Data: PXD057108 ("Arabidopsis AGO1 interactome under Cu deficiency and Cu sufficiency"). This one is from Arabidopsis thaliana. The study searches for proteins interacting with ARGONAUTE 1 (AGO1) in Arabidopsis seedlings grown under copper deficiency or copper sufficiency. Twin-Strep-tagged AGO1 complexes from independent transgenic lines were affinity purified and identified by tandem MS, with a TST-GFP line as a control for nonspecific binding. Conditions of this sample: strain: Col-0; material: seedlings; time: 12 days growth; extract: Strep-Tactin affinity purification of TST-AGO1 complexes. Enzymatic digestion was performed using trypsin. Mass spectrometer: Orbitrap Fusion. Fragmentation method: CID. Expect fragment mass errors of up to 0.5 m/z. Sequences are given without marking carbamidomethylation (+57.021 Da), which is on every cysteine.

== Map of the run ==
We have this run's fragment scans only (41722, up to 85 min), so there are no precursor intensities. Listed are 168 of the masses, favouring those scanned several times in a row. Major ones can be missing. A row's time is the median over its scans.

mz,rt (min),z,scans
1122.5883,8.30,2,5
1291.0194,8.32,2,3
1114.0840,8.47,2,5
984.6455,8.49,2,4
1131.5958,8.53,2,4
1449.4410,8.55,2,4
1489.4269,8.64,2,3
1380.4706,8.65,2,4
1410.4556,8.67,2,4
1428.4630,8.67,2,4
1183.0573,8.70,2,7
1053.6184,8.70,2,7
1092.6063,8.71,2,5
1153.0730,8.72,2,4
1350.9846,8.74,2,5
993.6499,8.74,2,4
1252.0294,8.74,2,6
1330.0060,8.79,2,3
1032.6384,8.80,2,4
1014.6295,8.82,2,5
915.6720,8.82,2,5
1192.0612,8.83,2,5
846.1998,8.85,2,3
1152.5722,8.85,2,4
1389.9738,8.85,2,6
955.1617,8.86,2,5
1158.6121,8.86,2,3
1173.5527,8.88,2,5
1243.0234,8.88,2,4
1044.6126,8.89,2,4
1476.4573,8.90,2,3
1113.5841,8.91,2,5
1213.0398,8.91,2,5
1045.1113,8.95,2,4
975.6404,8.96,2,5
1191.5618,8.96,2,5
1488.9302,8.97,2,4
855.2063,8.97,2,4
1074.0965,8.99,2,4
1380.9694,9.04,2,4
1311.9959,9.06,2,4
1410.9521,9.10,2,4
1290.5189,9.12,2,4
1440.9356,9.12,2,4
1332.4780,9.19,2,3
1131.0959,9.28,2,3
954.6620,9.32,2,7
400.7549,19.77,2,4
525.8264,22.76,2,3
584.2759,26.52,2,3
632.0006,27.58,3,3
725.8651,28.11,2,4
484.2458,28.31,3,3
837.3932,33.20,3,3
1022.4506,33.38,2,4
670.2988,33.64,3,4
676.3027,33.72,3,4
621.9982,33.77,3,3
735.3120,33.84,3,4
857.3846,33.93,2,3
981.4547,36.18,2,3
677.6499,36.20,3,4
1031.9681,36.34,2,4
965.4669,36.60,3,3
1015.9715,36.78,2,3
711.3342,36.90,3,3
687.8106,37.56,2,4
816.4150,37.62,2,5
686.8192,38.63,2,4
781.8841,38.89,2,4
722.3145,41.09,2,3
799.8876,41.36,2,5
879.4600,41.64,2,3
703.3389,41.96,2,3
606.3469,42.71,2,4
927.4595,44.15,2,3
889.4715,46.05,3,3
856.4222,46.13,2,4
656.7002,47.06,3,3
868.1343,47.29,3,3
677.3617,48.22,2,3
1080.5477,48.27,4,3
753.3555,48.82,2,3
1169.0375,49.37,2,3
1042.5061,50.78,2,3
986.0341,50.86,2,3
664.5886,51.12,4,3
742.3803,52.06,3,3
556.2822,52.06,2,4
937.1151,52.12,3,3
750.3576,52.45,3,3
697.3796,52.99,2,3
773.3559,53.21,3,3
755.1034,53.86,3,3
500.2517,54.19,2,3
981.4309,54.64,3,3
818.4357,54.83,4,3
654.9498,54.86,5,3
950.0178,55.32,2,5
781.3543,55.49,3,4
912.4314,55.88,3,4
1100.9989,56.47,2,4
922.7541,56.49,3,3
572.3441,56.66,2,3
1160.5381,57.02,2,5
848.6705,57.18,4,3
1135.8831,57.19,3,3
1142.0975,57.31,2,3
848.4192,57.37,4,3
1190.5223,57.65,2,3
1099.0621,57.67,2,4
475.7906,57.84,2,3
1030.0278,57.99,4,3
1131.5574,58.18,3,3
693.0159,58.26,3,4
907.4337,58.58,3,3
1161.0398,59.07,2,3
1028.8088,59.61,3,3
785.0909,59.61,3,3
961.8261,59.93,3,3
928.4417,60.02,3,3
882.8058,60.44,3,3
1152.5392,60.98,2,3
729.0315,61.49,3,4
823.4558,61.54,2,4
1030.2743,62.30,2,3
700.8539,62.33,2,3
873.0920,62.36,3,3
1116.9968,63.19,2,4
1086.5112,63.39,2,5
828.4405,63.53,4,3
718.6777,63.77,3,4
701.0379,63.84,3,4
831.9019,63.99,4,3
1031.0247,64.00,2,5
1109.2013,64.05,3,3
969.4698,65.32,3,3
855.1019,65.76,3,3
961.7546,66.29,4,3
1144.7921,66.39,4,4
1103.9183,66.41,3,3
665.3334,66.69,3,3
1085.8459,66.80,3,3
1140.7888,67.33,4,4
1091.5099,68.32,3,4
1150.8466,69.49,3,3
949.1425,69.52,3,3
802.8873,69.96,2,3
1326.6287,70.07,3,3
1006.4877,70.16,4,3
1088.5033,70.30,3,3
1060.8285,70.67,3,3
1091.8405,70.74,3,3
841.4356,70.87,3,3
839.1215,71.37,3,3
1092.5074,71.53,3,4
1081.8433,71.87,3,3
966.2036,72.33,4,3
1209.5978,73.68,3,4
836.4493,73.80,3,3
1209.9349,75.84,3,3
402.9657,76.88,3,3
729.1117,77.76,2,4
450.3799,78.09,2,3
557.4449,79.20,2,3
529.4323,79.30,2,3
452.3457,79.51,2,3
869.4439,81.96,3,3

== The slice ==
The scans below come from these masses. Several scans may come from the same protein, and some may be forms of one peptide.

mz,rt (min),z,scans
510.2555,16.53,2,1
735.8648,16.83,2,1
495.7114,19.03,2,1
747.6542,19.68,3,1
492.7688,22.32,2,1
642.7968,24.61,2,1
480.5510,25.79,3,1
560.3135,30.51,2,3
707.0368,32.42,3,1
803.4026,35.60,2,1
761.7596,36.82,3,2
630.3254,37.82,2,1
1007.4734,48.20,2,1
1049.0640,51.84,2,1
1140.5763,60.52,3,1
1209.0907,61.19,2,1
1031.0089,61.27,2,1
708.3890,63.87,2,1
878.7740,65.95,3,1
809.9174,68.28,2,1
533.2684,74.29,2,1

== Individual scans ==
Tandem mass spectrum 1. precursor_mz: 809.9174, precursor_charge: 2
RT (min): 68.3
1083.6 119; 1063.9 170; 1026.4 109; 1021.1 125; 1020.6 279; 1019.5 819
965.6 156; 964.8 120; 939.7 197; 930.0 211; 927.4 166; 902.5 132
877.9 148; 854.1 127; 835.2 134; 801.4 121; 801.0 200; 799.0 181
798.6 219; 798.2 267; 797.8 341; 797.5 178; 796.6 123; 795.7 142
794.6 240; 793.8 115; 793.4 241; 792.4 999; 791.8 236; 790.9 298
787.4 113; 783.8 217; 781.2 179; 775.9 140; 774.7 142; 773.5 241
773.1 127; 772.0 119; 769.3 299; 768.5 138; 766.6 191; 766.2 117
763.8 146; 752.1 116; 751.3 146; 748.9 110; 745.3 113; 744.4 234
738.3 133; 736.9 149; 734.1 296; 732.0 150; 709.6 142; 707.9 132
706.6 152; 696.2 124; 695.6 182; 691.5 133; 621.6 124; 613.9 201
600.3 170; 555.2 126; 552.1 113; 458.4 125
Interpreted peaks: 458.4 is y4, 1019.5 is y8, 600.3 is b6, 801.0 is precursor-H2O++, 1020.6 is y8 13C
Sequences that fit:
- LGDSNLPDWYAVLR (confidence 60%)
- something unlisted (confidence 40%)
Protein: At5g64360 (EIP9, Q9FMF3), if the peptide is right

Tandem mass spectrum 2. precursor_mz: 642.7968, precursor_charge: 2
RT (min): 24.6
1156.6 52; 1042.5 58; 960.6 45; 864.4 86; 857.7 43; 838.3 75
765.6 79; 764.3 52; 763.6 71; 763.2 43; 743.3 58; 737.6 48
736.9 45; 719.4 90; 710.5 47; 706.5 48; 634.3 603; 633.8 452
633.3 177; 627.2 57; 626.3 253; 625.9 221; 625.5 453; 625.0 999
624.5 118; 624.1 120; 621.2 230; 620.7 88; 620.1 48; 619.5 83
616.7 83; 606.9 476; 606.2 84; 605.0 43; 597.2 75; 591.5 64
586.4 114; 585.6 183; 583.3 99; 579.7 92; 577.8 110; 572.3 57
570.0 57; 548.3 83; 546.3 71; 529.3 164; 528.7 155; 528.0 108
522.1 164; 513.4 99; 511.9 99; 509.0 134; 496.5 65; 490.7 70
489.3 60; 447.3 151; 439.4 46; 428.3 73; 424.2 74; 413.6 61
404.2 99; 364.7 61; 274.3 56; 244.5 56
Interpreted peaks: 447.3 is y4, 548.3 is y5, 619.5 is y6, 706.5 is y7, 763.6 is y8, 864.4 is y9, 274.3 is b3, 522.1 is b5, 838.3 is b9, 719.4 is b8-H2O, 633.8 is precursor-H2O++
Sequences that fit:
- ASDFTGSATSNAR (confidence 99%)
Protein: Dilute domain-containing protein (C24_LOCUS10573, A0A5S9X6U6)

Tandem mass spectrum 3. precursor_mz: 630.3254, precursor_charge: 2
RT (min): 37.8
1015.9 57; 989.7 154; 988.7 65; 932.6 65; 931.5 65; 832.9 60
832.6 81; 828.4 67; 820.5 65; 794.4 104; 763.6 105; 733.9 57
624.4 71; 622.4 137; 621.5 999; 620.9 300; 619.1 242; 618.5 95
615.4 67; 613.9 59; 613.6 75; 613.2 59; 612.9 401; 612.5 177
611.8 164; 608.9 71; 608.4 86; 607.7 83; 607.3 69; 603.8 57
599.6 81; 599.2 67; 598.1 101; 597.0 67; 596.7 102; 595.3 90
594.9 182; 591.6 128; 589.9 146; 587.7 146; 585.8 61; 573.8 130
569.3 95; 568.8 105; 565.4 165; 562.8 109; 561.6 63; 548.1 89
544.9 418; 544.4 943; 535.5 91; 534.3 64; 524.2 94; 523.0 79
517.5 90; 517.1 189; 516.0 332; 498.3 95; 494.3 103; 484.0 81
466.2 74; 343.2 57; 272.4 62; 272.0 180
Interpreted peaks: 272.0 is y2, 544.4 is y9++, 594.9 is y10++, 613.2 is b6, 988.7 is b9, 466.2 is y4-H2O, 595.3 is b6-H2O, 621.5 is precursor-H2O++
Sequences that fit:
- ATPDNNYLVPR (confidence 90%)
Protein: Protein SOSEKI 5 (SOK5, Q9FJF5)

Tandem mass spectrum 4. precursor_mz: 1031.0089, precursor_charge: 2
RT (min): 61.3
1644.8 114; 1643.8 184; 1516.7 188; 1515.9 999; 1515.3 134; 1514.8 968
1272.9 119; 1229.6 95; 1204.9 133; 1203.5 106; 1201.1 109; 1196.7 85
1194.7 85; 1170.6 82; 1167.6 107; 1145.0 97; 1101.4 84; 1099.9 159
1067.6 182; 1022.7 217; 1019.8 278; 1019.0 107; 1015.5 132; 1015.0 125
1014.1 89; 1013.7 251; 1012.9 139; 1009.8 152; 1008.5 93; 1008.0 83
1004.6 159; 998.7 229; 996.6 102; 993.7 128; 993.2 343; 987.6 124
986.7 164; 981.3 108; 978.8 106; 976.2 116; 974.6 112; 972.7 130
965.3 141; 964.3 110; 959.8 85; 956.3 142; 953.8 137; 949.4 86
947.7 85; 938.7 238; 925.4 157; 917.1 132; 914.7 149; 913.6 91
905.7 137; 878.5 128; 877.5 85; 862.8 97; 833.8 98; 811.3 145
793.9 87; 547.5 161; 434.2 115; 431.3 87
Interpreted peaks: 811.3 is y7, 925.4 is y8, 1203.5 is y10, 1514.8 is y13, 878.5 is y16++, 547.5 is b6
Sequences that fit:
- YAALGAPTLYDNPATFYGR (confidence 90%)
Protein: hypothetical protein (AT9943_LOCUS17721, A0A7G2F3V0)

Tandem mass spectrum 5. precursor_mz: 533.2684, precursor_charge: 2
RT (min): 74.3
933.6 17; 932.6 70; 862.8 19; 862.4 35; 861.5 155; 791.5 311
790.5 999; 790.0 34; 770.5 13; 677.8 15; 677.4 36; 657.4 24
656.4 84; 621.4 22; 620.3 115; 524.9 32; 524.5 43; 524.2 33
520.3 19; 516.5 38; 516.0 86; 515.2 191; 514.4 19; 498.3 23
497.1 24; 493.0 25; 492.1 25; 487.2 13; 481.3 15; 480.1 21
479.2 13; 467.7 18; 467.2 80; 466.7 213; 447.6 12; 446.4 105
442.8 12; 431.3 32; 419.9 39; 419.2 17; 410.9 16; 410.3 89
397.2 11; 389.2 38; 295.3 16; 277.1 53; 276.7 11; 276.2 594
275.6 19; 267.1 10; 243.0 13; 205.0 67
Interpreted peaks: -
Sequences that fit: no reliable match

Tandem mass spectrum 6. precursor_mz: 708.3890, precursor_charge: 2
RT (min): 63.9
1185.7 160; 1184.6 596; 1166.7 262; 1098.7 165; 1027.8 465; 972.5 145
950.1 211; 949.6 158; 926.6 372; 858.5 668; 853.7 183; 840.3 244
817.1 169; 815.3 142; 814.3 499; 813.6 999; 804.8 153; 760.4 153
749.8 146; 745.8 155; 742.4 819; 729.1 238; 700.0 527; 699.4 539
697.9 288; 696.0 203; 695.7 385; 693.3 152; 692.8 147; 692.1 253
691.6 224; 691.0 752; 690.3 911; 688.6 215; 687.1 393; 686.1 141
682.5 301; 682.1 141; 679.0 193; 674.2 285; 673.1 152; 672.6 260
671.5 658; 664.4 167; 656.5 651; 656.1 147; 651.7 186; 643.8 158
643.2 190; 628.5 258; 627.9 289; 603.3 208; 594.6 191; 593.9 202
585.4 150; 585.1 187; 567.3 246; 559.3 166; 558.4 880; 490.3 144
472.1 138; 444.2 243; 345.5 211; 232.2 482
Interpreted peaks: 232.2 is y2, 345.5 is y3, 444.2 is y4, 558.4 is y5, 671.5 is y6, 742.4 is y7, 813.6 is y8, 926.6 is y9, 1027.8 is y10, 1098.7 is y11, 490.3 is b5, 603.3 is b6, 674.2 is b7, 858.5 is b9, 972.5 is b10, 1184.6 is b12, 472.1 is b5-H2O, 840.3 is b9-H2O, 1166.7 is b12-H2O, 699.4 is precursor-H2O++, 559.3 is y5 13C, 672.6 is y6 13C, 1185.7 is b12 13C
Sequences that fit:
- EGMATLAALNVLGR (confidence 99%)
Protein: Glycerate dehydrogenase HPR, peroxisomal (HPR, Q9C9W5)

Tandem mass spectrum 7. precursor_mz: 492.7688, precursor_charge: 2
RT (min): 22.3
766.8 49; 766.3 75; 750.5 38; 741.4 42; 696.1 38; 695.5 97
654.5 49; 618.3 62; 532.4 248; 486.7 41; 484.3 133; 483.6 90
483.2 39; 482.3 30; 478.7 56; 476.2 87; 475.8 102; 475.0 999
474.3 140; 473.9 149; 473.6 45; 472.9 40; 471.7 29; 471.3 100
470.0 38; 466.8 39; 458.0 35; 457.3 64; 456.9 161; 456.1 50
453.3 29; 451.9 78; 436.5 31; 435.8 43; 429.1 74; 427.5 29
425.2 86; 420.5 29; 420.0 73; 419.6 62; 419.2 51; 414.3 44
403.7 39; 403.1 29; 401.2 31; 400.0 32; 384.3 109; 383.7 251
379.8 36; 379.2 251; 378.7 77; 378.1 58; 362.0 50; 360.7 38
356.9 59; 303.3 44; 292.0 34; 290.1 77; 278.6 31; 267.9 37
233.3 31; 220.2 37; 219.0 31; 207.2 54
Interpreted peaks: 303.3 is y2, 475.0 is y4, 532.4 is y5, 695.5 is y6, 383.7 is y7++, 219.0 is b2, 290.1 is b3, 453.3 is b4, 425.2 is a4, 483.6 is precursor-H2O++
Sequences that fit:
- FAAYGATKR (confidence 99%)
Protein: Chlorophyll(ide) b reductase NOL, chloroplastic (NOL, Q8LEU3)

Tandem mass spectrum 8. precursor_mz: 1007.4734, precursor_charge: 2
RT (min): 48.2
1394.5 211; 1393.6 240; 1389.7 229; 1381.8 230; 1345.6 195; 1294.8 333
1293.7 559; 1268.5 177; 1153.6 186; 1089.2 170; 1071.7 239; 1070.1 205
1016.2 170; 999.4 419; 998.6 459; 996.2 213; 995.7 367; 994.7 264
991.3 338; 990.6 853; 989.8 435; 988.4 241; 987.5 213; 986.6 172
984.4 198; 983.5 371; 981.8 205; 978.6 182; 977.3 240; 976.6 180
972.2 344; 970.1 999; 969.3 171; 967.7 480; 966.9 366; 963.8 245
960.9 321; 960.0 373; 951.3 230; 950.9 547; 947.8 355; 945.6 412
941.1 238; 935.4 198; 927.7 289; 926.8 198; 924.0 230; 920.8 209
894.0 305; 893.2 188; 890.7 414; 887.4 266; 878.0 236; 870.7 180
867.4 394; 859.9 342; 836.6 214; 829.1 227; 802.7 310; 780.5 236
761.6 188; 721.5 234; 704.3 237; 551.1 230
Interpreted peaks: 1293.7 is y12, 972.2 is y18++, 551.1 is b5, 721.5 is b7, 1268.5 is b12, 704.3 is b7-NH3, 998.6 is precursor-H2O++, 1294.8 is y12 13C
Sequences that fit:
- AFSNMAVGYNNVDVEAANK (confidence 45%)
- something unlisted (confidence 55%)
Protein: Glycerate dehydrogenase HPR, peroxisomal (HPR, Q9C9W5), if the peptide is right

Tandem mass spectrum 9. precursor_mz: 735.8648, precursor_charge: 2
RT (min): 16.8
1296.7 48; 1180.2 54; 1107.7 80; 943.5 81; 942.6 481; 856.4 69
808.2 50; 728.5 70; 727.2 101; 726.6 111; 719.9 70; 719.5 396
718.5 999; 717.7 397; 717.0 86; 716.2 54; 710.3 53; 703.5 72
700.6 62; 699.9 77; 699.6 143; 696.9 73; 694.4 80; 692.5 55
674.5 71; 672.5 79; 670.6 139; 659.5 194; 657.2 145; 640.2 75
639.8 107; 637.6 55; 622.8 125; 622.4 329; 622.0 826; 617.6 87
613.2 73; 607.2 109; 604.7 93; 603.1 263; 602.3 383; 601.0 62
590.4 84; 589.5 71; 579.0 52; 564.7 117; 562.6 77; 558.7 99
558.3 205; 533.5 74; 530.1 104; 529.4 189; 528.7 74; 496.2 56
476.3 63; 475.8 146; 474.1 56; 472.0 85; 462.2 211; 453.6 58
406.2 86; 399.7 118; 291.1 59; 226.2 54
Interpreted peaks: -
Sequences that fit: not identified

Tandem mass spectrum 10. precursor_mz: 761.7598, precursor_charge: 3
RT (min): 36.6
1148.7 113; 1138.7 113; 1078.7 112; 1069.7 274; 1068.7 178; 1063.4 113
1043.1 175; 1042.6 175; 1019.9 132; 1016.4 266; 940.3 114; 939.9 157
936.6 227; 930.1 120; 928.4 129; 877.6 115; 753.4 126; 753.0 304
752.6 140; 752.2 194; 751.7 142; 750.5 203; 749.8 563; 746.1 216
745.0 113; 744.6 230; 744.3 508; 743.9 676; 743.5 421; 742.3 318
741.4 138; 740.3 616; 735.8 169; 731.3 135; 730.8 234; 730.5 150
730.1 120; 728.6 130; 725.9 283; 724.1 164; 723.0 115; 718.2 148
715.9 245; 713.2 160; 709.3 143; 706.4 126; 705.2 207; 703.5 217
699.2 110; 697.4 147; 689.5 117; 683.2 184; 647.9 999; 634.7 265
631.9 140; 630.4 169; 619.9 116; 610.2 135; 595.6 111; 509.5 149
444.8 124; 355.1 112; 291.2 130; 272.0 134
Interpreted peaks: 1016.4 is y9, 936.6 is y17++, 1042.6 is y19++, 740.3 is b7, 634.7 is b12++, 683.2 is b13++, 741.4 is b7 13C
Sequences that fit:
- KAVLTNIQAEKAPQEVTSEVK (confidence 90%)
Protein: Adenylate kinase 4 (ADK1, O82514)

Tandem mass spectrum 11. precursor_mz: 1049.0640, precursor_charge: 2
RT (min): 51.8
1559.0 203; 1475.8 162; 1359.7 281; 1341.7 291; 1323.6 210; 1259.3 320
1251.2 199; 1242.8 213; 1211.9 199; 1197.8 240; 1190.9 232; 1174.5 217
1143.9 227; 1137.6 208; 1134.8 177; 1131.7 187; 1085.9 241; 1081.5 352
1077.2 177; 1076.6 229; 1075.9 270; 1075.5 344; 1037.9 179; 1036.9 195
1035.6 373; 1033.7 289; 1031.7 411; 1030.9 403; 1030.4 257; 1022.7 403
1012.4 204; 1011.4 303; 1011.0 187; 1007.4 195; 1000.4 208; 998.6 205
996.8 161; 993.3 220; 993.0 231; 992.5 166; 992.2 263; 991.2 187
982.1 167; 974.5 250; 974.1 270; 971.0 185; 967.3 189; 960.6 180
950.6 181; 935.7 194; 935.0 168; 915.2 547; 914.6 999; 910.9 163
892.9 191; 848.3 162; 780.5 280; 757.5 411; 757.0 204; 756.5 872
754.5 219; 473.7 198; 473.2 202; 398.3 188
Interpreted peaks: 473.2 is y5, 756.5 is y8, 974.5 is y10, 1075.5 is y11, 1174.5 is y12, 1359.7 is y14, 1559.0 is y16, 914.6 is y19++, 971.0 is y20++, 1022.7 is b11, 1341.7 is b14, 848.3 is b9-H2O, 1323.6 is b14-H2O
Sequences that fit:
- GVLPATQAQGVTSMPSVAAGVR (confidence 90%)
Protein: Calcium-binding EF hand family protein (AN1_LOCUS2300, A0A654ECX6)

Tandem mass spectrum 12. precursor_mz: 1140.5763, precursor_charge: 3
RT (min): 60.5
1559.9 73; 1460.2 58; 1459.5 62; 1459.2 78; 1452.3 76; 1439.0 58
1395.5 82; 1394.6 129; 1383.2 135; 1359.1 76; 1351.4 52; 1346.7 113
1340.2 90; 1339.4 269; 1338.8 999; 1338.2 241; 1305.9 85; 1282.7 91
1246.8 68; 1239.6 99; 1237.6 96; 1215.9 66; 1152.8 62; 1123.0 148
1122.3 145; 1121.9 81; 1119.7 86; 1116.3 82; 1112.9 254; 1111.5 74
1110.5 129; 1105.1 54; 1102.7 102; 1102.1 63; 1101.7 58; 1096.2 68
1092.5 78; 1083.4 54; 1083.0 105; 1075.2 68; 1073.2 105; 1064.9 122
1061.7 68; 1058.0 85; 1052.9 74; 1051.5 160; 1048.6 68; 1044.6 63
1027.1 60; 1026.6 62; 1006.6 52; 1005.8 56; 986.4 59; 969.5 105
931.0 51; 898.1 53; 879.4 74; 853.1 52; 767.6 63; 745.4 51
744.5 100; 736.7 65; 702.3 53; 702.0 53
Interpreted peaks: 702.3 is y5, 1338.2 is y26++, 1394.6 is y27++, 1459.2 is y28++, 744.5 is b7, 1058.0 is b21++, 1110.5 is b11-H2O, 745.4 is b7 13C, 1111.5 is b11-H2O 13C
Sequences that fit:
- TLSSLELPSSLPVASGQSVYPLDGGSSSENQRR with an M+1 precursor (confidence 20%)
- TLSSLELPSSLPVASGQSVYPLDGGSSSEN[Deamidated]QRR (confidence 15%)
- TLSSLELPSSLPVASGQSVYPLDGGSSSENQ[Deamidated]RR (confidence 10%)
- TLSSLELPSSLPVASGQ[Deamidated]SVYPLDGGSSSENQRR (confidence 10%)
- something unlisted (confidence 45%)
Protein: TBC1 domain family member 15 (At5g52580, F4KG91), if the peptide is right

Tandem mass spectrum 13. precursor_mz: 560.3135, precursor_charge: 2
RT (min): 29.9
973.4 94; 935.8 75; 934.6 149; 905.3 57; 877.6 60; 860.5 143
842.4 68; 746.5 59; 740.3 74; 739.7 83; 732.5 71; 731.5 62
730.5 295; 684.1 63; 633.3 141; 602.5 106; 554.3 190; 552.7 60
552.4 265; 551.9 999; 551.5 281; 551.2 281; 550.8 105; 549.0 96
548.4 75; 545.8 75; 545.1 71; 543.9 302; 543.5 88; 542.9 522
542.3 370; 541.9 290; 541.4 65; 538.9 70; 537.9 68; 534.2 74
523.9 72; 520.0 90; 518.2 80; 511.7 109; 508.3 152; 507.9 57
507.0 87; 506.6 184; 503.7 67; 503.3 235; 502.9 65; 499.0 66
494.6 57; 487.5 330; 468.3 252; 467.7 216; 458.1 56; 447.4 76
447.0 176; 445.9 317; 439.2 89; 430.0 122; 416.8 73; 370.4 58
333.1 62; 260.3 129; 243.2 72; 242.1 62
Interpreted peaks: 260.3 is y2, 487.5 is y4, 602.5 is y5, 730.5 is y6, 877.6 is y7, 439.2 is y7++, 934.6 is y8, 467.7 is y8++, 503.3 is y9++, 518.2 is b5, 633.3 is b6, 732.5 is b7, 860.5 is b8, 242.1 is y2-H2O, 842.4 is b8-H2O, 551.2 is precursor-H2O++, 731.5 is y6 13C
Sequences that fit:
- NAGFKDVQLK (confidence 99%)
Protein: 2-methyl-6-phytyl-1,4-hydroquinone methyltransferase, chloroplastic (VTE3, Q9LY74)

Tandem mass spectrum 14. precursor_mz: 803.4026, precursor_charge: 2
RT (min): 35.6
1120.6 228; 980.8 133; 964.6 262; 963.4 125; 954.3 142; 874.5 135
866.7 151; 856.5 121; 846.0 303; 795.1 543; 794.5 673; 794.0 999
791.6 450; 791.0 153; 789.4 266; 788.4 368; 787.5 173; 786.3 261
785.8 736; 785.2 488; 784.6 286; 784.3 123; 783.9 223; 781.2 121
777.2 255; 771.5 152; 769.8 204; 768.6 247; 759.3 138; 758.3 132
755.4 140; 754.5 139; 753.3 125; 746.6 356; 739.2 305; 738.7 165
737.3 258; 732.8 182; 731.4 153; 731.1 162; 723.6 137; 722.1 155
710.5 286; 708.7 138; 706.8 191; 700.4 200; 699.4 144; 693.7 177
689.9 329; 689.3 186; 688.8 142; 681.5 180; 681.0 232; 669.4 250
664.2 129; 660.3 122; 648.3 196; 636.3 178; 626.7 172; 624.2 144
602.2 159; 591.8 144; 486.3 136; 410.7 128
Interpreted peaks: 964.6 is y9, 1120.6 is y11, 739.2 is y14++, 486.3 is b4, 794.0 is precursor-H2O++
Sequences that fit:
- EKLDGVVVNGSMDSR (confidence 90%)
Protein: Cysteine desulfurase, mitochondrial (NIFS1, O49543)

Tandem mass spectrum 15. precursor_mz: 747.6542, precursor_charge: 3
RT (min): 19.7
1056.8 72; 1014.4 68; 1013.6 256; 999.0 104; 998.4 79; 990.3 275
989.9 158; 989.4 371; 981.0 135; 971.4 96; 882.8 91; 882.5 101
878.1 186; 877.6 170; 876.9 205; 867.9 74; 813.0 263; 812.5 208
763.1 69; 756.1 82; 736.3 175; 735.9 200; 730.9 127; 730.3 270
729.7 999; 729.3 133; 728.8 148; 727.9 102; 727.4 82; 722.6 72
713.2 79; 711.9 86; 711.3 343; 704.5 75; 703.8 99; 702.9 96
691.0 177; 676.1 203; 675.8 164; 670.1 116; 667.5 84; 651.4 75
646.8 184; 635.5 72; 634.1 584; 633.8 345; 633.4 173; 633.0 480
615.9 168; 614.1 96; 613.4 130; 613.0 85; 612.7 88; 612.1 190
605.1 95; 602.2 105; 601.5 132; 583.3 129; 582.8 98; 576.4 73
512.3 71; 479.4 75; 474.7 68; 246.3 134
Interpreted peaks: 246.3 is y2, 646.8 is y12++, 711.3 is y13++, 812.5 is y15++, 876.9 is y16++, 1013.6 is y19++, 1056.8 is y20++, 675.8 is b13++, 998.4 is b19++, 867.9 is y16-H2O++, 882.5 is b17-H2O++, 989.4 is b19-H2O++, 582.8 is y11++ or b11++
Sequences that fit:
- QSSGEEDSEQSEGKTSDVDAR (confidence 99%)
Protein: Calcium-binding EF hand family protein (AN1_LOCUS2300, A0A654ECX6)

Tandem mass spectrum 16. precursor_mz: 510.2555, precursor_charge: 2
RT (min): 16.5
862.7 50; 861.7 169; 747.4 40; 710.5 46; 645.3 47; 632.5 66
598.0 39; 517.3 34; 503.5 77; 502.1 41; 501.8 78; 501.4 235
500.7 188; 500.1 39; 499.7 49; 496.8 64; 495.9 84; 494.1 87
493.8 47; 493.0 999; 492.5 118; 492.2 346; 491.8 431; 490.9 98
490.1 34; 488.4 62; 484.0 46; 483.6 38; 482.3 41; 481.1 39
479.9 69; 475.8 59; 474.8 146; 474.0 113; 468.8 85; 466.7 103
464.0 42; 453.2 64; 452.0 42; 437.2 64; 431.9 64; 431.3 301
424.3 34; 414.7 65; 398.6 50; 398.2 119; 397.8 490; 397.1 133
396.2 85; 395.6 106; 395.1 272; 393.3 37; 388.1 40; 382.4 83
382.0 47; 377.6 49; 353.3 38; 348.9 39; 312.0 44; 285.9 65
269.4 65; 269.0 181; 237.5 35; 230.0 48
Interpreted peaks: 517.3 is y4, 747.4 is y6, 861.7 is y7, 431.3 is y7++, 466.7 is y8++, 501.4 is precursor-H2O++, 862.7 is y7 13C
Sequences that fit:
- SANDDELKK (confidence 90%)
Protein: hypothetical protein (AT9943_LOCUS18035, A0A7G2F4B1)

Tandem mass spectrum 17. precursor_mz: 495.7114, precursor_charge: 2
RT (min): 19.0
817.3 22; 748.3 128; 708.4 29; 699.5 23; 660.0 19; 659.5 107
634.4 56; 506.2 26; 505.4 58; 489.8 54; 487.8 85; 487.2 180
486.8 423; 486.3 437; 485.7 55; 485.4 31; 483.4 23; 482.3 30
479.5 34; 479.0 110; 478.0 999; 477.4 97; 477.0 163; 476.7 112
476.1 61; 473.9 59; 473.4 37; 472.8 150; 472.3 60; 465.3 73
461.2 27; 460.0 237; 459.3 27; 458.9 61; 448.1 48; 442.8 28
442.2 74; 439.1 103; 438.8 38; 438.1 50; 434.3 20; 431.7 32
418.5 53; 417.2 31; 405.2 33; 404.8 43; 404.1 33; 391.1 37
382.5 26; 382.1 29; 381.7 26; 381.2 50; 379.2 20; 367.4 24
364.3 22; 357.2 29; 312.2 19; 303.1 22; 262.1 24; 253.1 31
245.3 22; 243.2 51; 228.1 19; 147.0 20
Interpreted peaks: 505.4 is y4, 634.4 is y5, 748.3 is y7, 439.1 is y8++, 243.2 is b2, 357.2 is b4, 486.3 is b5, 486.8 is precursor-H2O++
Sequences that fit:
- [Acetyl]-AEGGEDSQR (confidence 95%)
Protein: AT3g02420/F16B3_5 (At3g02420, Q9M898)

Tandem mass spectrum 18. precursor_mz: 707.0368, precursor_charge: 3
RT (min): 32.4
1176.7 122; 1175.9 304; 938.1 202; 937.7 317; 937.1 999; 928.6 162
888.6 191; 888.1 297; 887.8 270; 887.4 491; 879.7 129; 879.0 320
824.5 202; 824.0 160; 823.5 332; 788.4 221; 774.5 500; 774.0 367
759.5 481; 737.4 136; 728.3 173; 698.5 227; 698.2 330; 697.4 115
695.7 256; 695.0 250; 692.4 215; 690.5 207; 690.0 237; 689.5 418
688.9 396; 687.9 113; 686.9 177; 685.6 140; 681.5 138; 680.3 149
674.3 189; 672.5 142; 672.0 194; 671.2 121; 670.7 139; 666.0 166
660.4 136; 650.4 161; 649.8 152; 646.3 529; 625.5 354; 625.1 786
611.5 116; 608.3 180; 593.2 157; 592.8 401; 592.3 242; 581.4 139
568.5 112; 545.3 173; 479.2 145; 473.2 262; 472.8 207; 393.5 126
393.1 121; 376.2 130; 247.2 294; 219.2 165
Interpreted peaks: 545.3 is y5, 646.3 is y6, 759.5 is y7, 473.2 is y9++, 666.0 is y12++, 774.0 is y14++, 823.5 is y15++, 592.3 is y16+++, 937.1 is y17++, 625.1 is y17+++, 674.3 is y18+++, 247.2 is b2, 1175.9 is b10, 737.4 is b13++, 788.4 is b14++, 672.0 is b12-H2O++, 219.2 is a2, 887.4 is y8 or y16++, 1176.7 is b10 13C
Sequences that fit:
- VFVQVDTDRDGKITGNQAR (confidence 99%)
Protein: Calcium-binding EF hand family protein (AN1_LOCUS2300, A0A654ECX6)

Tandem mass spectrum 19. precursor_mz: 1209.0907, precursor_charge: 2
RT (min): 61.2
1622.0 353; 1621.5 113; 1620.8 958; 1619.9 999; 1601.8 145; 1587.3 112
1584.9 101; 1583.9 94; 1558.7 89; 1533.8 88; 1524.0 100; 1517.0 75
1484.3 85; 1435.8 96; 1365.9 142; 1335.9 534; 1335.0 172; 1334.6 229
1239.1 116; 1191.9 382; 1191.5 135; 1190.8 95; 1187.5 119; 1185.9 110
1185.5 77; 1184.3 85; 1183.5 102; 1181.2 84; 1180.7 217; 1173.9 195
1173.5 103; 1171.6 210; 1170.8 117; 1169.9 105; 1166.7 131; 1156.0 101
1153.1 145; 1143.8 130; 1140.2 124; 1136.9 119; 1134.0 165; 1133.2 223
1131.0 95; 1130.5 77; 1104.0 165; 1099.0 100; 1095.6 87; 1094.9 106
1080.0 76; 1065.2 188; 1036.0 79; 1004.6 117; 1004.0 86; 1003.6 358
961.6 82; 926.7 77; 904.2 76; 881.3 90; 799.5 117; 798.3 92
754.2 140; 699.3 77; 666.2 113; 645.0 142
Interpreted peaks: 1003.6 is y9, 1166.7 is y10, 1334.6 is y12, 1435.8 is y13, 1619.9 is y15, 699.3 is b6, 798.3 is b7, 1180.7 is b11, 1620.8 is y15 13C
Sequences that fit:
- SFFDDSVPSTPAYPGNLFAEKK (confidence 90%)
Protein: Calcium-binding EF hand family protein (AN1_LOCUS2300, A0A654ECX6)

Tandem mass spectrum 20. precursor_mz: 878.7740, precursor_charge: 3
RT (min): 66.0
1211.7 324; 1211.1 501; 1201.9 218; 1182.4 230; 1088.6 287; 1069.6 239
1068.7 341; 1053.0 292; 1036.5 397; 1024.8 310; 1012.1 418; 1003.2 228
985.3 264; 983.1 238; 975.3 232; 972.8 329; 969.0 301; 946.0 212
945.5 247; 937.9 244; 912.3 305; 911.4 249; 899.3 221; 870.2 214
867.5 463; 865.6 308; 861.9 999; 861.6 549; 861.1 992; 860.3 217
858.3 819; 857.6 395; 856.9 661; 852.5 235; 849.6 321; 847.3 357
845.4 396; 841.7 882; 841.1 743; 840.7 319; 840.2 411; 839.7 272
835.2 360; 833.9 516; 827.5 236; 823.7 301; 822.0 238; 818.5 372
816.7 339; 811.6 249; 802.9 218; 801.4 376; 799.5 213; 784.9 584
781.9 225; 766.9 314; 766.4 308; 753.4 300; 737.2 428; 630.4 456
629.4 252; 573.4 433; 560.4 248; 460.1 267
Interpreted peaks: 573.4 is y6, 630.4 is y7, 629.4 is y13++, 753.4 is b13++, 946.0 is b17++, 1201.9 is b23++, 867.5 is y10-H2O
Sequences that fit:
- TLGYELEEIAEQEKDAALGNGGLGR with an M+1 precursor (confidence 20%)
- SDQEIAVTTSWMALKDPSPETISK (confidence 10%)
- TLGYELEEIAEQ[Deamidated]EKDAALGNGGLGR (confidence 5%)
- something unlisted (confidence 65%)
Protein: Alpha-glucan phosphorylase 2, cytosolic (PHS2, Q9SD76), if the peptide is right

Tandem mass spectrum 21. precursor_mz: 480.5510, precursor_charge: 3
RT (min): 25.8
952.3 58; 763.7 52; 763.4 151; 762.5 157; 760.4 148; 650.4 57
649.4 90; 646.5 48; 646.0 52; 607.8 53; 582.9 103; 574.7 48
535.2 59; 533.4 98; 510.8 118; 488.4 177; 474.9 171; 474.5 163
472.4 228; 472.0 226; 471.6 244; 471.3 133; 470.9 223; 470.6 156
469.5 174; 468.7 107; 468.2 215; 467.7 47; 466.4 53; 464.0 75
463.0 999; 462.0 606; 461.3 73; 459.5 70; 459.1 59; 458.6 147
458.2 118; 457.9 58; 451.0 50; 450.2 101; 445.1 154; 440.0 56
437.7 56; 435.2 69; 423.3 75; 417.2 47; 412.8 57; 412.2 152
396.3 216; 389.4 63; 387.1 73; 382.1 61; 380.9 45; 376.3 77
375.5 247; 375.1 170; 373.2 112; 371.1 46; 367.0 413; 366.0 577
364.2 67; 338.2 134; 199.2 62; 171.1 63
Interpreted peaks: 375.5 is y3, 488.4 is y4, 366.0 is y6++, 582.9 is y9++, 412.2 is b6++, 952.3 is b7, 533.4 is b8++, 471.3 is y4-NH3, 373.2 is b3-NH3, 474.9 is precursor-H2O+++, 376.3 is y3 13C
Sequences that fit:
- CDNRYNEIAER (confidence 95%)
Protein: Calcium-binding EF hand family protein (AN1_LOCUS2300, A0A654ECX6)

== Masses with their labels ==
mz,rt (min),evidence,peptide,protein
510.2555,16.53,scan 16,SANDDELKK,hypothetical protein (A0A7G2F4B1)
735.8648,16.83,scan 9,unassigned,-
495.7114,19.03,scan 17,[Acetyl]-AEGGEDSQR,AT3g02420/F16B3_5 (Q9M898)
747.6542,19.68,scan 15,QSSGEEDSEQSEGKTSDVDAR,Calcium-binding EF hand family protein (A0A654ECX6)
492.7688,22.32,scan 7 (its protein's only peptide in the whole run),FAAYGATKR,NOL (rests on one peptide)
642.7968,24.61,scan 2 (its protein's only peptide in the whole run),ASDFTGSATSNAR,Dilute domain-containing protein (A0A5S9X6U6) (rests on one peptide)
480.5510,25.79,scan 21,CDNRYNEIAER,Calcium-binding EF hand family protein (A0A654ECX6)
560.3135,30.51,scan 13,NAGFKDVQLK,VTE3
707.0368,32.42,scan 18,VFVQVDTDRDGKITGNQAR,Calcium-binding EF hand family protein (A0A654ECX6)
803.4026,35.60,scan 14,EKLDGVVVNGSMDSR,NIFS1
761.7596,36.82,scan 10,KAVLTNIQAEKAPQEVTSEVK,ADK1
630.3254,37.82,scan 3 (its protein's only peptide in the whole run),ATPDNNYLVPR,SOK5 (rests on one peptide)
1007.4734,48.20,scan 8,AFSNMAVGYNNVDVEAANK (only a guess),"HPR, if the peptide is right"
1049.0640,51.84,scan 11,GVLPATQAQGVTSMPSVAAGVR,Calcium-binding EF hand family protein (A0A654ECX6)
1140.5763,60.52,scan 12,TLSSLELPSSLPVASGQSVYPLDGGSSSENQRR with an M+1 precursor (only a guess),"TBC1 domain family member 15 (F4KG91), if the peptide is right"
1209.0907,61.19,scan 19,SFFDDSVPSTPAYPGNLFAEKK,Calcium-binding EF hand family protein (A0A654ECX6)
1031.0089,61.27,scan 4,YAALGAPTLYDNPATFYGR,hypothetical protein (A0A7G2F3V0)
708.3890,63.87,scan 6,EGMATLAALNVLGR,HPR
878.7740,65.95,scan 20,TLGYELEEIAEQEKDAALGNGGLGR with an M+1 precursor (only a guess),"PHS2, if the peptide is right"
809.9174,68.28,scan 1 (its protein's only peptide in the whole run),LGDSNLPDWYAVLR (uncertain),"EIP9, if the peptide is right (rests on one peptide)"
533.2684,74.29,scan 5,unassigned,-

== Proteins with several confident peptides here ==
- Scans 11, 15, 18, 19 and 21: 5 peptides of Calcium-binding EF hand family protein (AN1_LOCUS2300, A0A654ECX6). These scans cover residues 117-138, 431-449, 669-679, 857-877 and 1027-1048 of its 1248 residues.